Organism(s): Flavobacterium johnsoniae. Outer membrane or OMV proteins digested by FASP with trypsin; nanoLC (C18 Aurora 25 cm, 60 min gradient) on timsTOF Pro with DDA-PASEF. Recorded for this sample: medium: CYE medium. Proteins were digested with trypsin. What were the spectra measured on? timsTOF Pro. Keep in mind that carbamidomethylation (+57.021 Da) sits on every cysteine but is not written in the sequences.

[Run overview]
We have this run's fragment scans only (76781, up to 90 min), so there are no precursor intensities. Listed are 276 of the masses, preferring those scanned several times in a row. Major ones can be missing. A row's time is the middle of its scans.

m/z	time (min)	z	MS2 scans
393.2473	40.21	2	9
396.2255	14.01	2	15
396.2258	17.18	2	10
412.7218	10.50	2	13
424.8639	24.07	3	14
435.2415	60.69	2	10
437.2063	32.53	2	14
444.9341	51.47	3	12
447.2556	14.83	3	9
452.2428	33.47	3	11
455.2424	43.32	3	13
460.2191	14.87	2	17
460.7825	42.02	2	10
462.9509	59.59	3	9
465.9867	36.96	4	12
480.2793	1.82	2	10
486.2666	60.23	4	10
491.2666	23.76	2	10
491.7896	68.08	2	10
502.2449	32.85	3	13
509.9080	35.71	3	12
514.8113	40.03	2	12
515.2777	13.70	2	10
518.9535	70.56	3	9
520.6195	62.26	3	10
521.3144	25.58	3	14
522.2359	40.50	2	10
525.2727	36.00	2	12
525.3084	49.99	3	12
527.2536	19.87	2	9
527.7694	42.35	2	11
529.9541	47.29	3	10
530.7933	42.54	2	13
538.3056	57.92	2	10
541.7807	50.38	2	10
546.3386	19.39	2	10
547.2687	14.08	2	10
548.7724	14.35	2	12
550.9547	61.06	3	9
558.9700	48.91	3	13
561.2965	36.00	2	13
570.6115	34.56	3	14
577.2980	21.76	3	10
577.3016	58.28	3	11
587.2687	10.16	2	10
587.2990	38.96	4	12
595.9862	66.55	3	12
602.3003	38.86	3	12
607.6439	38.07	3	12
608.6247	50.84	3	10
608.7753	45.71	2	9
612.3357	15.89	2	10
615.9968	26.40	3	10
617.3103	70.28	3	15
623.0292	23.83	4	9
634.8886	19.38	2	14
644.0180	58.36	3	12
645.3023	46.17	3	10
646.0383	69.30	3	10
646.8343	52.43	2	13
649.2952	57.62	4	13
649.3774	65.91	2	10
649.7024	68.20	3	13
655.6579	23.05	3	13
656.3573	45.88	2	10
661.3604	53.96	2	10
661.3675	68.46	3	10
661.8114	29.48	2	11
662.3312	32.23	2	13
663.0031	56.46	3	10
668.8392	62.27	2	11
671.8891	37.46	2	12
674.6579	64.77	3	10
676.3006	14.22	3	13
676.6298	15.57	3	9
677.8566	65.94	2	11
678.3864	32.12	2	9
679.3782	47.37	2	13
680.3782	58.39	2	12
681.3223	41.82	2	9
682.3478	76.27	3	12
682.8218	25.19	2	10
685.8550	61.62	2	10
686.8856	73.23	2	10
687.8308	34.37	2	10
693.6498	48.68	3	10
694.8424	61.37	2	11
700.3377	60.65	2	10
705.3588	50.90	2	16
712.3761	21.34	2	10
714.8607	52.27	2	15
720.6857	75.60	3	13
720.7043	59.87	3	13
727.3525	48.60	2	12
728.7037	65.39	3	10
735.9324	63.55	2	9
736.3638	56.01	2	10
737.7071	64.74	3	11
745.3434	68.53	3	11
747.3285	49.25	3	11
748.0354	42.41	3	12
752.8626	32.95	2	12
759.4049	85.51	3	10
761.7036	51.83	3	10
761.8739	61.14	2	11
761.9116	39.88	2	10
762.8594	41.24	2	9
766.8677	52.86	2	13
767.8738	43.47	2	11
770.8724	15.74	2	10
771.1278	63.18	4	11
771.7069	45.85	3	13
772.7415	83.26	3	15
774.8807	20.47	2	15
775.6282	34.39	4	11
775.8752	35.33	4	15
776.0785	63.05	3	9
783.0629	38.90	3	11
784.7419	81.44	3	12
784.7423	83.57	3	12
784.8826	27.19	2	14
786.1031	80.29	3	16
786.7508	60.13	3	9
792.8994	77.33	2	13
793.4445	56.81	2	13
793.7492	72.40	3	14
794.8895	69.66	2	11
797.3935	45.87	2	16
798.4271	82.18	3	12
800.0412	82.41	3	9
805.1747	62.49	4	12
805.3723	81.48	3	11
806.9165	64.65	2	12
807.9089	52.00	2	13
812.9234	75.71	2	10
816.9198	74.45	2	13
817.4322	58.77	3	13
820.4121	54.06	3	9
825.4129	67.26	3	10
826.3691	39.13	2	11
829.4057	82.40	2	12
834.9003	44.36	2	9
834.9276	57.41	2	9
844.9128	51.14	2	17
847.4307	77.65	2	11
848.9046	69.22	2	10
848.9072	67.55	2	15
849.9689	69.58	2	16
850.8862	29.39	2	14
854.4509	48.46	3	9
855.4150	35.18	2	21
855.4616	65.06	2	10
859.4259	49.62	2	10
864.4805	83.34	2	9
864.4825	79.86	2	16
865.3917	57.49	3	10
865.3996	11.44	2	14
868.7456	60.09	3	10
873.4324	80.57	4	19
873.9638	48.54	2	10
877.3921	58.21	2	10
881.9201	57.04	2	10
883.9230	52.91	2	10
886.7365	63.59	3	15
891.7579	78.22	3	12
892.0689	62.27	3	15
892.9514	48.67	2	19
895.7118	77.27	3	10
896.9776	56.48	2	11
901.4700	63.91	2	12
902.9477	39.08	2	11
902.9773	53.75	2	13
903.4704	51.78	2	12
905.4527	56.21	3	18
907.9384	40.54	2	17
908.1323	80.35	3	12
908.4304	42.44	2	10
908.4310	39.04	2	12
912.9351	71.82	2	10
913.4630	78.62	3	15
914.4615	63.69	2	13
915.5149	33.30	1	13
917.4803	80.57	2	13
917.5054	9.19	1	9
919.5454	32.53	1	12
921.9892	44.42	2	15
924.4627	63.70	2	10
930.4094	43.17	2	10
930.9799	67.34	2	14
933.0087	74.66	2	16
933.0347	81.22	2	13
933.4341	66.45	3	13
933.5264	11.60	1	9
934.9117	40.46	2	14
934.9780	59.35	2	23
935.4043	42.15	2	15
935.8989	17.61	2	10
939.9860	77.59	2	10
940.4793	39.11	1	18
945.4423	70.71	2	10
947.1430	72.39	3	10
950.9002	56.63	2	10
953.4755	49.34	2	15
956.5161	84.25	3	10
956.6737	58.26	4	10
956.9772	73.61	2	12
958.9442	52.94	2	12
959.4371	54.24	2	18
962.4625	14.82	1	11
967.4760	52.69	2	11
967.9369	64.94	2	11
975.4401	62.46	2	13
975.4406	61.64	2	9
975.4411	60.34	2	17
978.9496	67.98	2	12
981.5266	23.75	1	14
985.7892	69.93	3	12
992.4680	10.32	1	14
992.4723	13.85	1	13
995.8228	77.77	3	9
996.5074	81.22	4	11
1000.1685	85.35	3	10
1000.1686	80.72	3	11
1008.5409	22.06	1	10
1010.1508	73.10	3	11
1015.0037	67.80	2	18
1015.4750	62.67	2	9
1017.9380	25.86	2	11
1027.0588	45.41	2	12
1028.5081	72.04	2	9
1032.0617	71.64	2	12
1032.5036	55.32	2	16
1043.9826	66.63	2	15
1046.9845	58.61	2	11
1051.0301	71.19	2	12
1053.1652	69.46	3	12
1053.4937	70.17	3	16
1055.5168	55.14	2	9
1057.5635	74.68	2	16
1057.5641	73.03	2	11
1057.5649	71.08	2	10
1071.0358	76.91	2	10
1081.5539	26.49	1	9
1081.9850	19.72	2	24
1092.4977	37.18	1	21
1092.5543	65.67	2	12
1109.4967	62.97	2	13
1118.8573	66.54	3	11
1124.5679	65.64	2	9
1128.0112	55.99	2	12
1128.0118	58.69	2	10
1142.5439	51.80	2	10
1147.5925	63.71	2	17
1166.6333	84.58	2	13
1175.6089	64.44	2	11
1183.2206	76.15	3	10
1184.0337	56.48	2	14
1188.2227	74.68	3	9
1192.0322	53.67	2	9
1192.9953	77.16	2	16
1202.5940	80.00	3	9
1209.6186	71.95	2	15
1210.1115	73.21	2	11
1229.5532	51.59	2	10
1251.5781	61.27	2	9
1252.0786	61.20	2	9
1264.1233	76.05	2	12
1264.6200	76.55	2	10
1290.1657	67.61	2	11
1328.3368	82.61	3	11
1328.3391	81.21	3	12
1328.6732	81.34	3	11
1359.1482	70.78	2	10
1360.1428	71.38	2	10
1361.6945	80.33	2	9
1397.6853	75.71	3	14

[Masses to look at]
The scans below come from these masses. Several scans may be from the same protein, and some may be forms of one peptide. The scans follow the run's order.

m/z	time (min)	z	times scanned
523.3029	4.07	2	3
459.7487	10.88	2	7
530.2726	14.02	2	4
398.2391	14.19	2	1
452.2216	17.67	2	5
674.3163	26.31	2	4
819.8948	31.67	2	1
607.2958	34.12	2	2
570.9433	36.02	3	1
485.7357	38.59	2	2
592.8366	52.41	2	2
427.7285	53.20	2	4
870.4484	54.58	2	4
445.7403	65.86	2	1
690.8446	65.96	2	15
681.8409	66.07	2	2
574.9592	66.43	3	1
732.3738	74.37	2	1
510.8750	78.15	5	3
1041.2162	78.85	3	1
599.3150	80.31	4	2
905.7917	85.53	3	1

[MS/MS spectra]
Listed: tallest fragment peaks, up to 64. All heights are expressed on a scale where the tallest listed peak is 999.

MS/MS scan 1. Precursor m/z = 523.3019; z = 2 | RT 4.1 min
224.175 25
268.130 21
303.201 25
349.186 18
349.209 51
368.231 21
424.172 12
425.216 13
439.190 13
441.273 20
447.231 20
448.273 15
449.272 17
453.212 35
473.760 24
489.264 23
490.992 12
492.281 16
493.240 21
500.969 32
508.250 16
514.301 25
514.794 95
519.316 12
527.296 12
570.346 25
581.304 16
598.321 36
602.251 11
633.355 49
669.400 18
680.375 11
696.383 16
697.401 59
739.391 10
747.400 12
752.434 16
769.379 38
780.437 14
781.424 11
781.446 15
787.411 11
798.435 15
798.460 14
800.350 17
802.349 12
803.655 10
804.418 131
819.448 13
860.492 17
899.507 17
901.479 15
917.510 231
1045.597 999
Assignments: 224.175 is b2-H2O | 349.209 is y3 | 448.273 is y4 | 514.301 is precursor-H2O++ | 514.794 is precursor-NH3++ | 519.316 is y5 | 527.296 is b5 | 581.304 is b6-NH3 | 598.321 is b6 | 633.355 is y6 | 669.400 is a7 | 680.375 is b7-NH3 | 697.401 is b7 | 747.400 is y7 | 780.437 is b8-H2O | 781.424 is b8-NH3 | 798.435 is b8 | 804.418 is y8 | 899.507 is b9 | 917.510 is y9 | 1045.597 is precursor
Proposed peptide: KLGNNAVTTK, very strong

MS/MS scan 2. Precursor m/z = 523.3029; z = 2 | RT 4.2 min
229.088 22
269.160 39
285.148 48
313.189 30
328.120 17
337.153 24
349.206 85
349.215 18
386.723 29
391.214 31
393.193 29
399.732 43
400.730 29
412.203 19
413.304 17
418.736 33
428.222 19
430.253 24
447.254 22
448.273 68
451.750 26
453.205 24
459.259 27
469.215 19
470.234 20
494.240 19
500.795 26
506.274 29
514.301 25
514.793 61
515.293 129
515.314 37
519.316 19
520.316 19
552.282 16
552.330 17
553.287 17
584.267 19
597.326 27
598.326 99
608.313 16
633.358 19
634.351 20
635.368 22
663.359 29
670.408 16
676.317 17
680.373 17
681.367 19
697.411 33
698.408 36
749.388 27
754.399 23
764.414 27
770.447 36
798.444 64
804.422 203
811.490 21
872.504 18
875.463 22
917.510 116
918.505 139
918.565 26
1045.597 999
Same precursor as scan 1 and at about the same time. The peaks in common include that scan's b7, b8, y3, y4, y5, y6, y8 and y9.
Assignments: 349.206 is y3 | 391.214 is b8-NH3++ | 399.732 is b8++ | 448.273 is y4 | 459.259 is y9++ | 514.301 is precursor-H2O++ | 514.793 is precursor-NH3++ | 519.316 is y5 | 598.326 is b6 | 633.358 is y6 | 680.373 is b7-NH3 | 697.411 is b7 | 798.444 is b8 | 804.422 is y8 | 917.510 is y9 | 1045.597 is precursor
Proposed peptide: KLGNNAVTTK, very strong

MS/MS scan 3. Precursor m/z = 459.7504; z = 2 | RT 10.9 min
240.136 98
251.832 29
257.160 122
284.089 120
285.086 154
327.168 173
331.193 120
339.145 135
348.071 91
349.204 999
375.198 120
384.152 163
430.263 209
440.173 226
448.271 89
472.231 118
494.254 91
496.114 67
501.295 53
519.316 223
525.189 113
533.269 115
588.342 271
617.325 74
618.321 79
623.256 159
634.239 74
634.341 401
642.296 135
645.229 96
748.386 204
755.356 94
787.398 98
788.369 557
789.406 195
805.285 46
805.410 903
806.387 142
Against scan 1, the neutral mass is about 127.10 Da lighter. The peaks in common include scan 1's y3, y4 and y5.
Assignments: 257.160 is a3 | 331.193 is y3-H2O | 349.204 is y3 | 430.263 is y4-H2O | 448.271 is y4 | 501.295 is y5-H2O | 519.316 is y5 | 617.325 is y6-NH3 | 634.341 is y6 | 748.386 is y7 | 755.356 is b8-NH3 | 787.398 is y8-H2O | 788.369 is y8-NH3 | 805.410 is y8
Proposed peptide: LGNN(deam)AVTTK, strong / LGN(deam)NAVTTK, very weak
These differ only in where the modification sits.

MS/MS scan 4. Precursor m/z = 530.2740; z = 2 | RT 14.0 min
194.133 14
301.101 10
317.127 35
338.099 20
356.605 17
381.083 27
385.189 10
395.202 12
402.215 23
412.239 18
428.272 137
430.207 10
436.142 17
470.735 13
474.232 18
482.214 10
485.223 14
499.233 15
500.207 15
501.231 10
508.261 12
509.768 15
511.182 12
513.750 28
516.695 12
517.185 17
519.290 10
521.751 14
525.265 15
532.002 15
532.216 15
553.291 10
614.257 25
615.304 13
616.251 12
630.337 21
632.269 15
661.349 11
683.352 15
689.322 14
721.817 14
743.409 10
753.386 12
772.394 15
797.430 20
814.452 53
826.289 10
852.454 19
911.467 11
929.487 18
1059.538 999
Assignments: 317.127 is b3 | 402.215 is a4 | 428.272 is y3 | 430.207 is b4 | 499.233 is b5-H2O | 521.751 is precursor-NH3++ | 614.257 is b6-H2O | 630.337 is y5 | 632.269 is b6 | 743.409 is y6 | 797.430 is y7-NH3 | 814.452 is y7 | 911.467 is y8-NH3 | 1059.538 is precursor
Proposed peptide: MNALSDPRR, very strong

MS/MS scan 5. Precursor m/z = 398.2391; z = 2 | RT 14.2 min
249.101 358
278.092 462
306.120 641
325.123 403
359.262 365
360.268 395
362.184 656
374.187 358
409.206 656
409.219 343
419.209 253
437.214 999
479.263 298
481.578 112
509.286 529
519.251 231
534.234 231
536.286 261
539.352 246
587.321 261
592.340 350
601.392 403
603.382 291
Assignments: 306.120 is b3-H2O | 359.262 is y3 | 409.219 is a4 | 419.209 is b4-H2O | 437.214 is b4 | 479.263 is int HEIV | 536.286 is b5 | 601.392 is y5
Proposed peptide: GHEIVLK, strong

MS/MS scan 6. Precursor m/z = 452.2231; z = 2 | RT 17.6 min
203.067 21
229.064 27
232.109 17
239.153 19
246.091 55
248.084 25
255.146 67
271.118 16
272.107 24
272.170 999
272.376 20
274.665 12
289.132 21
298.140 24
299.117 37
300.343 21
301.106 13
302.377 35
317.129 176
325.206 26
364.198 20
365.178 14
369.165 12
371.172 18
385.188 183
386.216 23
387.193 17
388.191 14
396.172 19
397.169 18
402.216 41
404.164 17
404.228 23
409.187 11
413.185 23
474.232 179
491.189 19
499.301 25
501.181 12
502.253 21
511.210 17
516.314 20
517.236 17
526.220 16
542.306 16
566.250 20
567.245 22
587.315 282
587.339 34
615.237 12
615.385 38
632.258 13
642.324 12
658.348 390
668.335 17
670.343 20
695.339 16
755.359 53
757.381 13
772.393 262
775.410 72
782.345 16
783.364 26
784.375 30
Against scan 4, this peptide measures about 156.10 Da lighter. Recurring here: scan 4's b3 and b6. Shifted by that mass: that scan's y3 to 272.170 (y2 here), y5 to 474.232 (y4 here), y6 to 587.315 (y5 here), y7 to 658.348 (y6 here).
Assignments: 203.067 is int SD | 229.064 is b2-NH3 | 246.091 is b2 | 255.146 is y2-NH3 | 272.170 is y2 | 289.132 is a3 | 299.117 is b3-H2O | 317.129 is b3 | 387.193 is y3 | 413.185 is b4-NH3 | 474.232 is y4 | 517.236 is b5 | 587.315 is y5 | 615.237 is b6-NH3 | 632.258 is b6 | 658.348 is y6 | 755.359 is y7-NH3 | 772.393 is y7
Proposed peptide: MNALSDPR, very strong

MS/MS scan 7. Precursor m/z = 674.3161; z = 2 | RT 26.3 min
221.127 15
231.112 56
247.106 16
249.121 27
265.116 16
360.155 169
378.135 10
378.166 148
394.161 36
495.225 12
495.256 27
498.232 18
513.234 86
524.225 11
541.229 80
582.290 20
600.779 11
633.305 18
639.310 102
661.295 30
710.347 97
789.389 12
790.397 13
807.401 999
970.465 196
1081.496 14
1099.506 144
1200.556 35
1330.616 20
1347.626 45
Assignments: 221.127 is a2 | 231.112 is b2-H2O | 249.121 is b2 | 360.155 is b3-H2O | 378.166 is b3 | 394.161 is int TEY | 495.256 is y4 | 498.232 is int PAGSGQ | 513.234 is a4 | 541.229 is b4 | 582.290 is y5 | 600.779 is y11++ | 639.310 is y6 | 710.347 is y7 | 789.389 is y8-H2O | 807.401 is y8 | 970.465 is y9 | 1081.496 is y10-H2O | 1099.506 is y10 | 1200.556 is y11 | 1347.626 is precursor
Proposed peptide: FTEYPAGSGQYK, very strong

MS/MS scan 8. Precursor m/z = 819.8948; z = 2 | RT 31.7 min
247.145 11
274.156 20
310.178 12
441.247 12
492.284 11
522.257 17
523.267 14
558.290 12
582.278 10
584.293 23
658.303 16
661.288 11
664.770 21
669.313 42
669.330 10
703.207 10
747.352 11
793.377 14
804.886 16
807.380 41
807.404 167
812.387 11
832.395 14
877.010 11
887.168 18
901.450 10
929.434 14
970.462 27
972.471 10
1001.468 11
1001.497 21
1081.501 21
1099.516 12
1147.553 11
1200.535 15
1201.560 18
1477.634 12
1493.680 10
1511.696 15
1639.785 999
Against scan 7, this peptide measures about 291.16 Da heavier. Shared peaks include scan 7's y5, y8, y9, y10 and y11. Shifted by that mass: scan 7's b3 to 669.330 (b5 here), b4 to 832.395 (b6 here).
Assignments: 274.156 is b2-H2O | 310.178 is y2 | 523.267 is b4-NH3 | 582.278 is y5 | 669.330 is b5 | 807.404 is y8 | 832.395 is b6 | 901.450 is a7 | 929.434 is b7 | 970.462 is y9 | 1081.501 is y10-H2O | 1099.516 is y10 | 1200.535 is y11 | 1201.560 is b11 | 1493.680 is y13-NH3
Proposed peptide: KYFTEYPAGSGQYK, very strong

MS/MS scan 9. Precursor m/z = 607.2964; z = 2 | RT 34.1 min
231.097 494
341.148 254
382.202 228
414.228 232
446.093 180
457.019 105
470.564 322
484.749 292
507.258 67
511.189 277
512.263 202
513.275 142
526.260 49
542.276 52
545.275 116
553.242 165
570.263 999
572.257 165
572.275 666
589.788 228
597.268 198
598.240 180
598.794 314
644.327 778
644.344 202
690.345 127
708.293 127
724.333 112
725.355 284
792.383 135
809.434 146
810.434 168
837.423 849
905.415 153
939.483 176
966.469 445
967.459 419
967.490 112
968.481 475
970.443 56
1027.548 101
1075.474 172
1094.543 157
Assignments: 231.097 is y2-NH3 | 553.242 is b4-NH3 | 570.263 is b4 | 598.794 is precursor-NH3++ | 644.327 is y6 | 724.333 is b6 | 809.434 is a7 | 837.423 is b7 | 966.469 is b8 | 1094.543 is b9
Proposed peptide: RYSYPGIEQT, very strong

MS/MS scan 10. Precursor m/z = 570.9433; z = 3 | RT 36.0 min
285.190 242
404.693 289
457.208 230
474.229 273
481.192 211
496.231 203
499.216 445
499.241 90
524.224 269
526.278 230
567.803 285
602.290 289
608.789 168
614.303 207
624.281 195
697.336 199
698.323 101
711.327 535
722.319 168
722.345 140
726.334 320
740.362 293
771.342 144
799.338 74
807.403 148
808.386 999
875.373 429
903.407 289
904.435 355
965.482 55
Assignments: 404.693 is y8++ | 496.231 is y4 | 711.327 is y7 | 722.345 is b6-H2O | 740.362 is b6 | 808.386 is y8 | 903.407 is b7
Proposed peptide: AKYFTEYPAGSGQ(deam)YK, moderate

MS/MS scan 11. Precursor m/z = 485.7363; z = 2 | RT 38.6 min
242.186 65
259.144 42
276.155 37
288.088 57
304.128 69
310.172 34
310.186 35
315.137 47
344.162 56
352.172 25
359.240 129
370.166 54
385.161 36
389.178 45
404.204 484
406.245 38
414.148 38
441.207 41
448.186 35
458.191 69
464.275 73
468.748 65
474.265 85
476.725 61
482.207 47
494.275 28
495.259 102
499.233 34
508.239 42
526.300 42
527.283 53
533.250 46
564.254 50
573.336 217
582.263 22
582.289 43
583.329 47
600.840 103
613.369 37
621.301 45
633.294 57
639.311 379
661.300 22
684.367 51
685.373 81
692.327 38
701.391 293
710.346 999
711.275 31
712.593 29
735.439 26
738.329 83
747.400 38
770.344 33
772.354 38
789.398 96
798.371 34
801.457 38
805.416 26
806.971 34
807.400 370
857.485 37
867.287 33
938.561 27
Compared with scan 7, this peptide measures about 377.16 Da lighter. Shared peaks include that scan's y4, y5, y6, y7 and y8.
Assignments: 310.172 is y2 | 389.178 is b4 | 404.204 is y8++ | 476.725 is precursor-H2O++ | 495.259 is y4 | 582.289 is y5 | 621.301 is y6-H2O | 639.311 is y6 | 661.300 is b7 | 692.327 is y7-H2O | 710.346 is y7 | 789.398 is y8-H2O | 807.400 is y8
Proposed peptide: YPAGSGQYK, very strong

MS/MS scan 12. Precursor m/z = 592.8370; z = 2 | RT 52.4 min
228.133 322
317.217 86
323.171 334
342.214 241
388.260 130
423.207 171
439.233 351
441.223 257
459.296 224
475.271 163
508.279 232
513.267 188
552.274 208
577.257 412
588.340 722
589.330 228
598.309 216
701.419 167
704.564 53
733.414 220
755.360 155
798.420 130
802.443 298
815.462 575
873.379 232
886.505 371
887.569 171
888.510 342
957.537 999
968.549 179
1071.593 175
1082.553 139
Assignments: 228.133 is b2 | 317.217 is y3 | 342.214 is y7-H2O++ | 388.260 is y4 | 459.296 is y5 | 588.340 is y6 | 701.419 is y7 | 798.420 is y8-NH3 | 815.462 is y8 | 886.505 is y9 | 957.537 is y10 | 1071.593 is y11
Proposed peptide: LNAANLEAAVAK, very strong

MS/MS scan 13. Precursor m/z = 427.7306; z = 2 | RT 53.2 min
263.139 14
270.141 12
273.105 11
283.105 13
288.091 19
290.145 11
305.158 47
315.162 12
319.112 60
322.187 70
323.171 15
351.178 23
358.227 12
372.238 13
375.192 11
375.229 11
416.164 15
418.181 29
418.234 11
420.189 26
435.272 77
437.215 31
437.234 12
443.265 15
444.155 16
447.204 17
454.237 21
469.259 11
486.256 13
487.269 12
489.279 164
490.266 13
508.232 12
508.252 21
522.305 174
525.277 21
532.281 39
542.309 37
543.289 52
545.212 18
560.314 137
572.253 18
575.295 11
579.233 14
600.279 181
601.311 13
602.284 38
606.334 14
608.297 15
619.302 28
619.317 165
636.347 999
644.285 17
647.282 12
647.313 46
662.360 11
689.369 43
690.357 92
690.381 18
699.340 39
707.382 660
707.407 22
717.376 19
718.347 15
Assignments: 305.158 is a3 | 322.187 is y2 | 420.189 is b4 | 435.272 is y3 | 522.305 is y4 | 619.317 is y5-NH3 | 636.347 is y5 | 689.369 is b6 | 690.357 is y6-NH3 | 707.382 is y6
Proposed peptide: FANSLRF, very strong

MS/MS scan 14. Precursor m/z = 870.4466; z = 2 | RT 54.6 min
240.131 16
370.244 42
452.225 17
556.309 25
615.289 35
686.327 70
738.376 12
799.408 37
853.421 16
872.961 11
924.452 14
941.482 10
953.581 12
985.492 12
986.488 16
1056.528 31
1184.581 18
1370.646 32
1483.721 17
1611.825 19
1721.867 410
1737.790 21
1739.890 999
Assignments: 240.131 is b2-NH3 | 370.244 is b3 | 452.225 is y3 | 556.309 is b5 | 615.289 is y4 | 686.327 is y5 | 738.376 is b7-NH3 | 799.408 is y6 | 924.452 is b8-NH3 | 941.482 is b8 | 985.492 is y7 | 1056.528 is y8 | 1184.581 is y9 | 1370.646 is y11 | 1483.721 is y12 | 1611.825 is y13 | 1739.890 is precursor
Proposed peptide: QKIGEQAWIAYYNR, very strong

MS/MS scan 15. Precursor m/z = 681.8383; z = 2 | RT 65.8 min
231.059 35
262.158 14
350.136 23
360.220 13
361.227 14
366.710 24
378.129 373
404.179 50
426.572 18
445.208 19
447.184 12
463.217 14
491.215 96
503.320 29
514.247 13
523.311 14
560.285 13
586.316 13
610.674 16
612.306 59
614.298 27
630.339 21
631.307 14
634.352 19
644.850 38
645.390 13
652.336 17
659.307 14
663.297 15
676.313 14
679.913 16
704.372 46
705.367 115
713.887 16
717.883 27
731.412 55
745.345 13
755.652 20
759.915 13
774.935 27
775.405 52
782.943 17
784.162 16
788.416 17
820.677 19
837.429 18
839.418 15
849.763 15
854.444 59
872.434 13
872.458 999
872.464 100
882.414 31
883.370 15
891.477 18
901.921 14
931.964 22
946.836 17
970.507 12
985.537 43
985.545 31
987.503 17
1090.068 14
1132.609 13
Assignments: 231.059 is b2 | 350.136 is a3 | 360.220 is y3 | 378.129 is b3 | 463.217 is a4 | 491.215 is b4 | 631.307 is a6 | 659.307 is b6 | 704.372 is y6 | 775.405 is y7 | 854.444 is y8-H2O | 872.464 is y8 | 985.545 is y9 | 1132.609 is y10
Proposed peptide: DDFLPANT(-h2o)FVNK, strong

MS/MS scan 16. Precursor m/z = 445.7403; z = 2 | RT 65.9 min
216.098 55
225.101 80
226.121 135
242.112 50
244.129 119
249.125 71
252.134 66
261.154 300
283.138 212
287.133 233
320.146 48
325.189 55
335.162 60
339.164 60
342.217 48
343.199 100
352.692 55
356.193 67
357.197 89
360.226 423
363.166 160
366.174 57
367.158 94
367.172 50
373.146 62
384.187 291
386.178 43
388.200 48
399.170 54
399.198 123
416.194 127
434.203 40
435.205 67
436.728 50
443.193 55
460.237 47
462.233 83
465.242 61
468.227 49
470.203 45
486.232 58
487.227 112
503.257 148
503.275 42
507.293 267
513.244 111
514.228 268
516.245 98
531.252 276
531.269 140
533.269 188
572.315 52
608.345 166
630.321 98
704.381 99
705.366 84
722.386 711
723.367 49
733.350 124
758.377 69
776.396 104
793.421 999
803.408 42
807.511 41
Assignments: 216.098 is int NT | 244.129 is y2-NH3 | 249.125 is int TF | 261.154 is y2 | 283.138 is b3 | 287.133 is int ANT | 343.199 is y3-NH3 | 352.692 is y6-H2O++ | 356.193 is a4 | 360.226 is y3 | 363.166 is int NTF | 366.174 is b4-H2O | 367.158 is b4-NH3 | 384.187 is b4 | 434.203 is int ANTF | 436.728 is precursor-H2O++ | 462.233 is int NTFV | 503.257 is a5 | 507.293 is y4 | 513.244 is b5-H2O | 514.228 is b5-NH3 | 531.252 is b5 | 608.345 is y5 | 630.321 is b6 | 704.381 is y6-H2O | 705.366 is y6-NH3 | 722.386 is y6 | 776.396 is y7-NH3 | 793.421 is y7
Proposed peptide: PANTFVNK, very strong

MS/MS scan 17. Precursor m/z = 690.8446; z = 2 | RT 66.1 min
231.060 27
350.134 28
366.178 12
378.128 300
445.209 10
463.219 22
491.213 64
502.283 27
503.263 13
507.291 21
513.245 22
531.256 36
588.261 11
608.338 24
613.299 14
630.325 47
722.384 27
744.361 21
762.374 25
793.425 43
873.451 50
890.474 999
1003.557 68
Relative to scan 15, the neutral mass is about 18.01 Da heavier. The peaks in common include that scan's b2, b3 and b4. Shifted by that mass: that scan's y6 to 722.384, y7 to 793.425, y8 to 890.474, y9 to 1003.557.
Assignments: 231.060 is b2 | 350.134 is a3 | 378.128 is b3 | 463.219 is a4 | 491.213 is b4 | 502.283 is y9++ | 507.291 is y4 | 531.256 is int PANTF | 588.261 is b5 | 608.338 is y5 | 630.325 is int PANTFV | 722.384 is y6 | 793.425 is y7 | 873.451 is y8-NH3 | 890.474 is y8 | 1003.557 is y9
Proposed peptide: DDFLPANTFVNK, very strong

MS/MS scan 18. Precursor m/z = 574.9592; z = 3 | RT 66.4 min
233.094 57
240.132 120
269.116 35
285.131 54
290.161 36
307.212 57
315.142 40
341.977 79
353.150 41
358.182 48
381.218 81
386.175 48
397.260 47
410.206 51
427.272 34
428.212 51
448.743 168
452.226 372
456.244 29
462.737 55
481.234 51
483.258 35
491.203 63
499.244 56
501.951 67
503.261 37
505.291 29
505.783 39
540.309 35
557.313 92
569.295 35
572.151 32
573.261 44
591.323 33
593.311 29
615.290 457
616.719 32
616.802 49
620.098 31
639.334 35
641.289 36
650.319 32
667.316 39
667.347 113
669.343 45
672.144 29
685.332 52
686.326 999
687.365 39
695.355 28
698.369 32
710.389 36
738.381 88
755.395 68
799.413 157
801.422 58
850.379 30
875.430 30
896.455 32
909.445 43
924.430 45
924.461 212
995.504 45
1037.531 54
Compared with scan 14, the neutral mass is about 17.02 Da lighter. Recurring here: scan 14's y3, y4, y5 and y6. Shifted by that mass: scan 14's b8 to 924.461.
Assignments: 240.132 is b2 | 428.212 is int IGEQ | 452.226 is y3 | 462.737 is b8++ | 615.290 is y4 | 650.319 is b6-NH3 | 667.347 is b6 | 686.326 is y5 | 710.389 is a7 | 738.381 is b7 | 799.413 is y6 | 924.461 is b8
Proposed peptide: (pyro)-QKIGEQAWIAYYNR, very strong

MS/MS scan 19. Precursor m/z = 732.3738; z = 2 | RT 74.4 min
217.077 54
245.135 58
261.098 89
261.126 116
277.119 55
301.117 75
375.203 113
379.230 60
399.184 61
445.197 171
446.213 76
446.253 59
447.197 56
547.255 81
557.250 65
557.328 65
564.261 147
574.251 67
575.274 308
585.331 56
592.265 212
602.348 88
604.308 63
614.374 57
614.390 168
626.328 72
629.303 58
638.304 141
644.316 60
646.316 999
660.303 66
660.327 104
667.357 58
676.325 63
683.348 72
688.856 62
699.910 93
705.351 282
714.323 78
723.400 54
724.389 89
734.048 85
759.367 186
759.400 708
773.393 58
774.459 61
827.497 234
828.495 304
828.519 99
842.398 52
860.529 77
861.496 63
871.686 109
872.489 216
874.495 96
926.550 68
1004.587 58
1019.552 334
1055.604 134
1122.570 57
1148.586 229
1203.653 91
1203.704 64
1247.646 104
Assignments: 277.119 is int EF | 375.203 is y3 | 445.197 is b4 | 574.251 is b5-H2O | 575.274 is y5 | 592.265 is b5 | 646.316 is y6 | 688.856 is y12++ | 705.351 is b6 | 759.400 is y7 | 872.489 is y8 | 1019.552 is y9 | 1148.586 is y10 | 1247.646 is y11
Proposed peptide: SEVEFLLAEAAER, very strong

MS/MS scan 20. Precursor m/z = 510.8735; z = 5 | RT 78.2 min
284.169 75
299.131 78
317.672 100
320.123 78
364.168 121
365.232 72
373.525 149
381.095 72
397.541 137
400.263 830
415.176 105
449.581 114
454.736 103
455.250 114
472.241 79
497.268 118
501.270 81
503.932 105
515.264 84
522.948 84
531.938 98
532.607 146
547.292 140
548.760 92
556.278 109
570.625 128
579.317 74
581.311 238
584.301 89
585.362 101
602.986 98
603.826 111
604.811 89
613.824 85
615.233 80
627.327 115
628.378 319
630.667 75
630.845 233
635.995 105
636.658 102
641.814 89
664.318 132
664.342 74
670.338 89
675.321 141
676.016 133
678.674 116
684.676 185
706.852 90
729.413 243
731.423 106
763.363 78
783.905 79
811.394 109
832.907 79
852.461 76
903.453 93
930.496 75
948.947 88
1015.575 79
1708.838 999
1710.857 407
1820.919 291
Assignments: none
Proposed peptide: no reliable match

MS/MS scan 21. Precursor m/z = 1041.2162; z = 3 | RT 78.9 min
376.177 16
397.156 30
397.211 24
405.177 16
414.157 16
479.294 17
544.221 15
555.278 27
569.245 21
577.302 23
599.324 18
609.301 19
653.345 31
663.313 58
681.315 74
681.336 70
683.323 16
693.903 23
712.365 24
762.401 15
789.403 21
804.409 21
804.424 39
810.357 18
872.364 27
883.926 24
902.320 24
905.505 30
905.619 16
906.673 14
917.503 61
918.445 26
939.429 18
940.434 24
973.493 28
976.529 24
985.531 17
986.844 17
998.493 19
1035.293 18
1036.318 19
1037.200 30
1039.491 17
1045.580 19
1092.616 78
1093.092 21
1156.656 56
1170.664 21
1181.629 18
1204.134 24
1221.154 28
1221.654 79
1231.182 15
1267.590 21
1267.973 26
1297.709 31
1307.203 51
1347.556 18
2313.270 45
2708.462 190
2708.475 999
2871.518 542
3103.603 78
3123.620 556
Assignments: 397.211 is int PGIE | 405.177 is int SYPG | 663.313 is b6-H2O | 681.315 is b6 | 804.424 is y8 | 810.357 is b7 | 917.503 is y9 | 976.529 is y20-H2O++ | 985.531 is y20++ | 1039.491 is b9 | 1045.580 is y10 | 1092.616 is y22++ | 1221.154 is y24++ | 1221.654 is y24++ 13C | 1297.709 is y26-NH3++ | 2708.462 is y27 | 2871.518 is y28
Proposed peptide: YSYPGIEQTLNAANLEAAVAKLGNNAVTTK, strong

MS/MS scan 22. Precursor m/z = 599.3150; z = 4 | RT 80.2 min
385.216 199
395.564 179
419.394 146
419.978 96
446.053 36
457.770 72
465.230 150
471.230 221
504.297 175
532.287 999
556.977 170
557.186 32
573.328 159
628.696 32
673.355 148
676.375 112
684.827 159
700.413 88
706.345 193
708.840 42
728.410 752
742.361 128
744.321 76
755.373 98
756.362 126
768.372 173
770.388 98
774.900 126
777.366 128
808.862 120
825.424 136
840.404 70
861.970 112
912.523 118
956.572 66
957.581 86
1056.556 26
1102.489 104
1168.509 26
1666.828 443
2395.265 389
Assignments: 385.216 is b3 | 532.287 is b4 | 573.328 is y5 | 700.413 is a6 | 706.345 is y13++ | 728.410 is b6 | 768.372 is y15-H2O++ | 777.366 is y15++ | 825.424 is y16-NH3++ | 912.523 is b8 | 1666.828 is y16
Proposed peptide: RLDFPVLAAPAVTFGDITEVPK with a calcium ion in place of two protons (+37.947 Da); the site is not settled, weak

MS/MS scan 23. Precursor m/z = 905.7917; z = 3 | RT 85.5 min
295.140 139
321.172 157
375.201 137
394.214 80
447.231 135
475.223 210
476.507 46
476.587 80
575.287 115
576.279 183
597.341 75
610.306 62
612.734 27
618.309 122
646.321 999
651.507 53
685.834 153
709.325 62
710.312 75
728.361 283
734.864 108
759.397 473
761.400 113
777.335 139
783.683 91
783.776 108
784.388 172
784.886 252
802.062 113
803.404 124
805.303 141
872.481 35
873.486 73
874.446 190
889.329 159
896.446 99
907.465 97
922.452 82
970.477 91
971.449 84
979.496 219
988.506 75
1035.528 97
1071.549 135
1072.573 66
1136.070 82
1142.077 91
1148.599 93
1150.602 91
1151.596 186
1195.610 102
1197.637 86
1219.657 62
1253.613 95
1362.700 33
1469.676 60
Relative to scan 19, the neutral mass is about 1251.62 Da heavier. The peaks in common include that scan's y3, y5, y6, y7, y8 and y10.
Assignments: 375.201 is y3 | 475.223 is b4 | 575.287 is y5 | 646.321 is y6 | 728.361 is b7 | 759.397 is y7 | 872.481 is y8 | 988.506 is b9 | 1035.528 is y18-NH3++ | 1071.549 is b10-H2O | 1148.599 is y10
Proposed peptide: DPVYPGVLFTYSEVEFLLAEAAER, strong

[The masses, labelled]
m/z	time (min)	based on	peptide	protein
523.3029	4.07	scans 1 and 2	KLGNNAVTTK	RagB/SusD domain protein (A5FMX2)
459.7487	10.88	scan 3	LGNN(deam)AVTTK (site uncertain)	RagB/SusD domain protein (A5FMX2)
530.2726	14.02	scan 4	MNALSDPRR	RagB/SusD domain protein (A5FMX2)
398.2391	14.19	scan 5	GHEIVLK	dapB
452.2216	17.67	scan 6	MNALSDPR	RagB/SusD domain protein (A5FMX2)
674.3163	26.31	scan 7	FTEYPAGSGQYK	RagB/SusD domain protein (A5FMX2)
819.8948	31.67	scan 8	KYFTEYPAGSGQYK	RagB/SusD domain protein (A5FMX2)
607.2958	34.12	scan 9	RYSYPGIEQT	RagB/SusD domain protein (A5FMX2)
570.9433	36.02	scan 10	AKYFTEYPAGSGQ(deam)YK (uncertain)	RagB/SusD domain protein (A5FMX2), if the peptide is right
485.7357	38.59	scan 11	YPAGSGQYK	RagB/SusD domain protein (A5FMX2)
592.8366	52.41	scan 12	LNAANLEAAVAK	RagB/SusD domain protein (A5FMX2)
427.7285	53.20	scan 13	FANSLRF	RagB/SusD domain protein (A5FMX2)
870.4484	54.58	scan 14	QKIGEQAWIAYYNR	RagB/SusD domain protein (A5FMX2)
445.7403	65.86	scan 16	PANTFVNK	RagB/SusD domain protein (A5FMX2)
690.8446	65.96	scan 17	DDFLPANTFVNK	RagB/SusD domain protein (A5FMX2)
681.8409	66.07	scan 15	DDFLPANT(-h2o)FVNK	RagB/SusD domain protein (A5FMX2)
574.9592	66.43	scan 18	(pyro)-QKIGEQAWIAYYNR	RagB/SusD domain protein (A5FMX2)
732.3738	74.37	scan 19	SEVEFLLAEAAER	RagB/SusD domain protein (A5FMX2)
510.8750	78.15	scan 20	no label	-
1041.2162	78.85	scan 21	YSYPGIEQTLNAANLEAAVAKLGNNAVTTK	RagB/SusD domain protein (A5FMX2)
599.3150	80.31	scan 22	RLDFPVLAAPAVTFGDITEVPK with a calcium ion in place of two protons (+37.947 Da) (unlocalised) (only a guess)	RagB/SusD domain protein (A5FMX2), if the peptide is right
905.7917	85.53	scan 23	DPVYPGVLFTYSEVEFLLAEAAER	RagB/SusD domain protein (A5FMX2)

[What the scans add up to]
- Scans 1, 2, 3, 4, 6, 7, 8, 9, 11, 12, 13, 14, 15, 16, 17, 18, 19, 21 and 23: 16 peptides of RagB/SusD domain protein (Fjoh_0404, A5FMX2). These scans cover residues 213-219, 277-297, 299-312, 334-357, 407-420 and 452-482 of its 488 residues. Scans 10 and 22 may belong here too.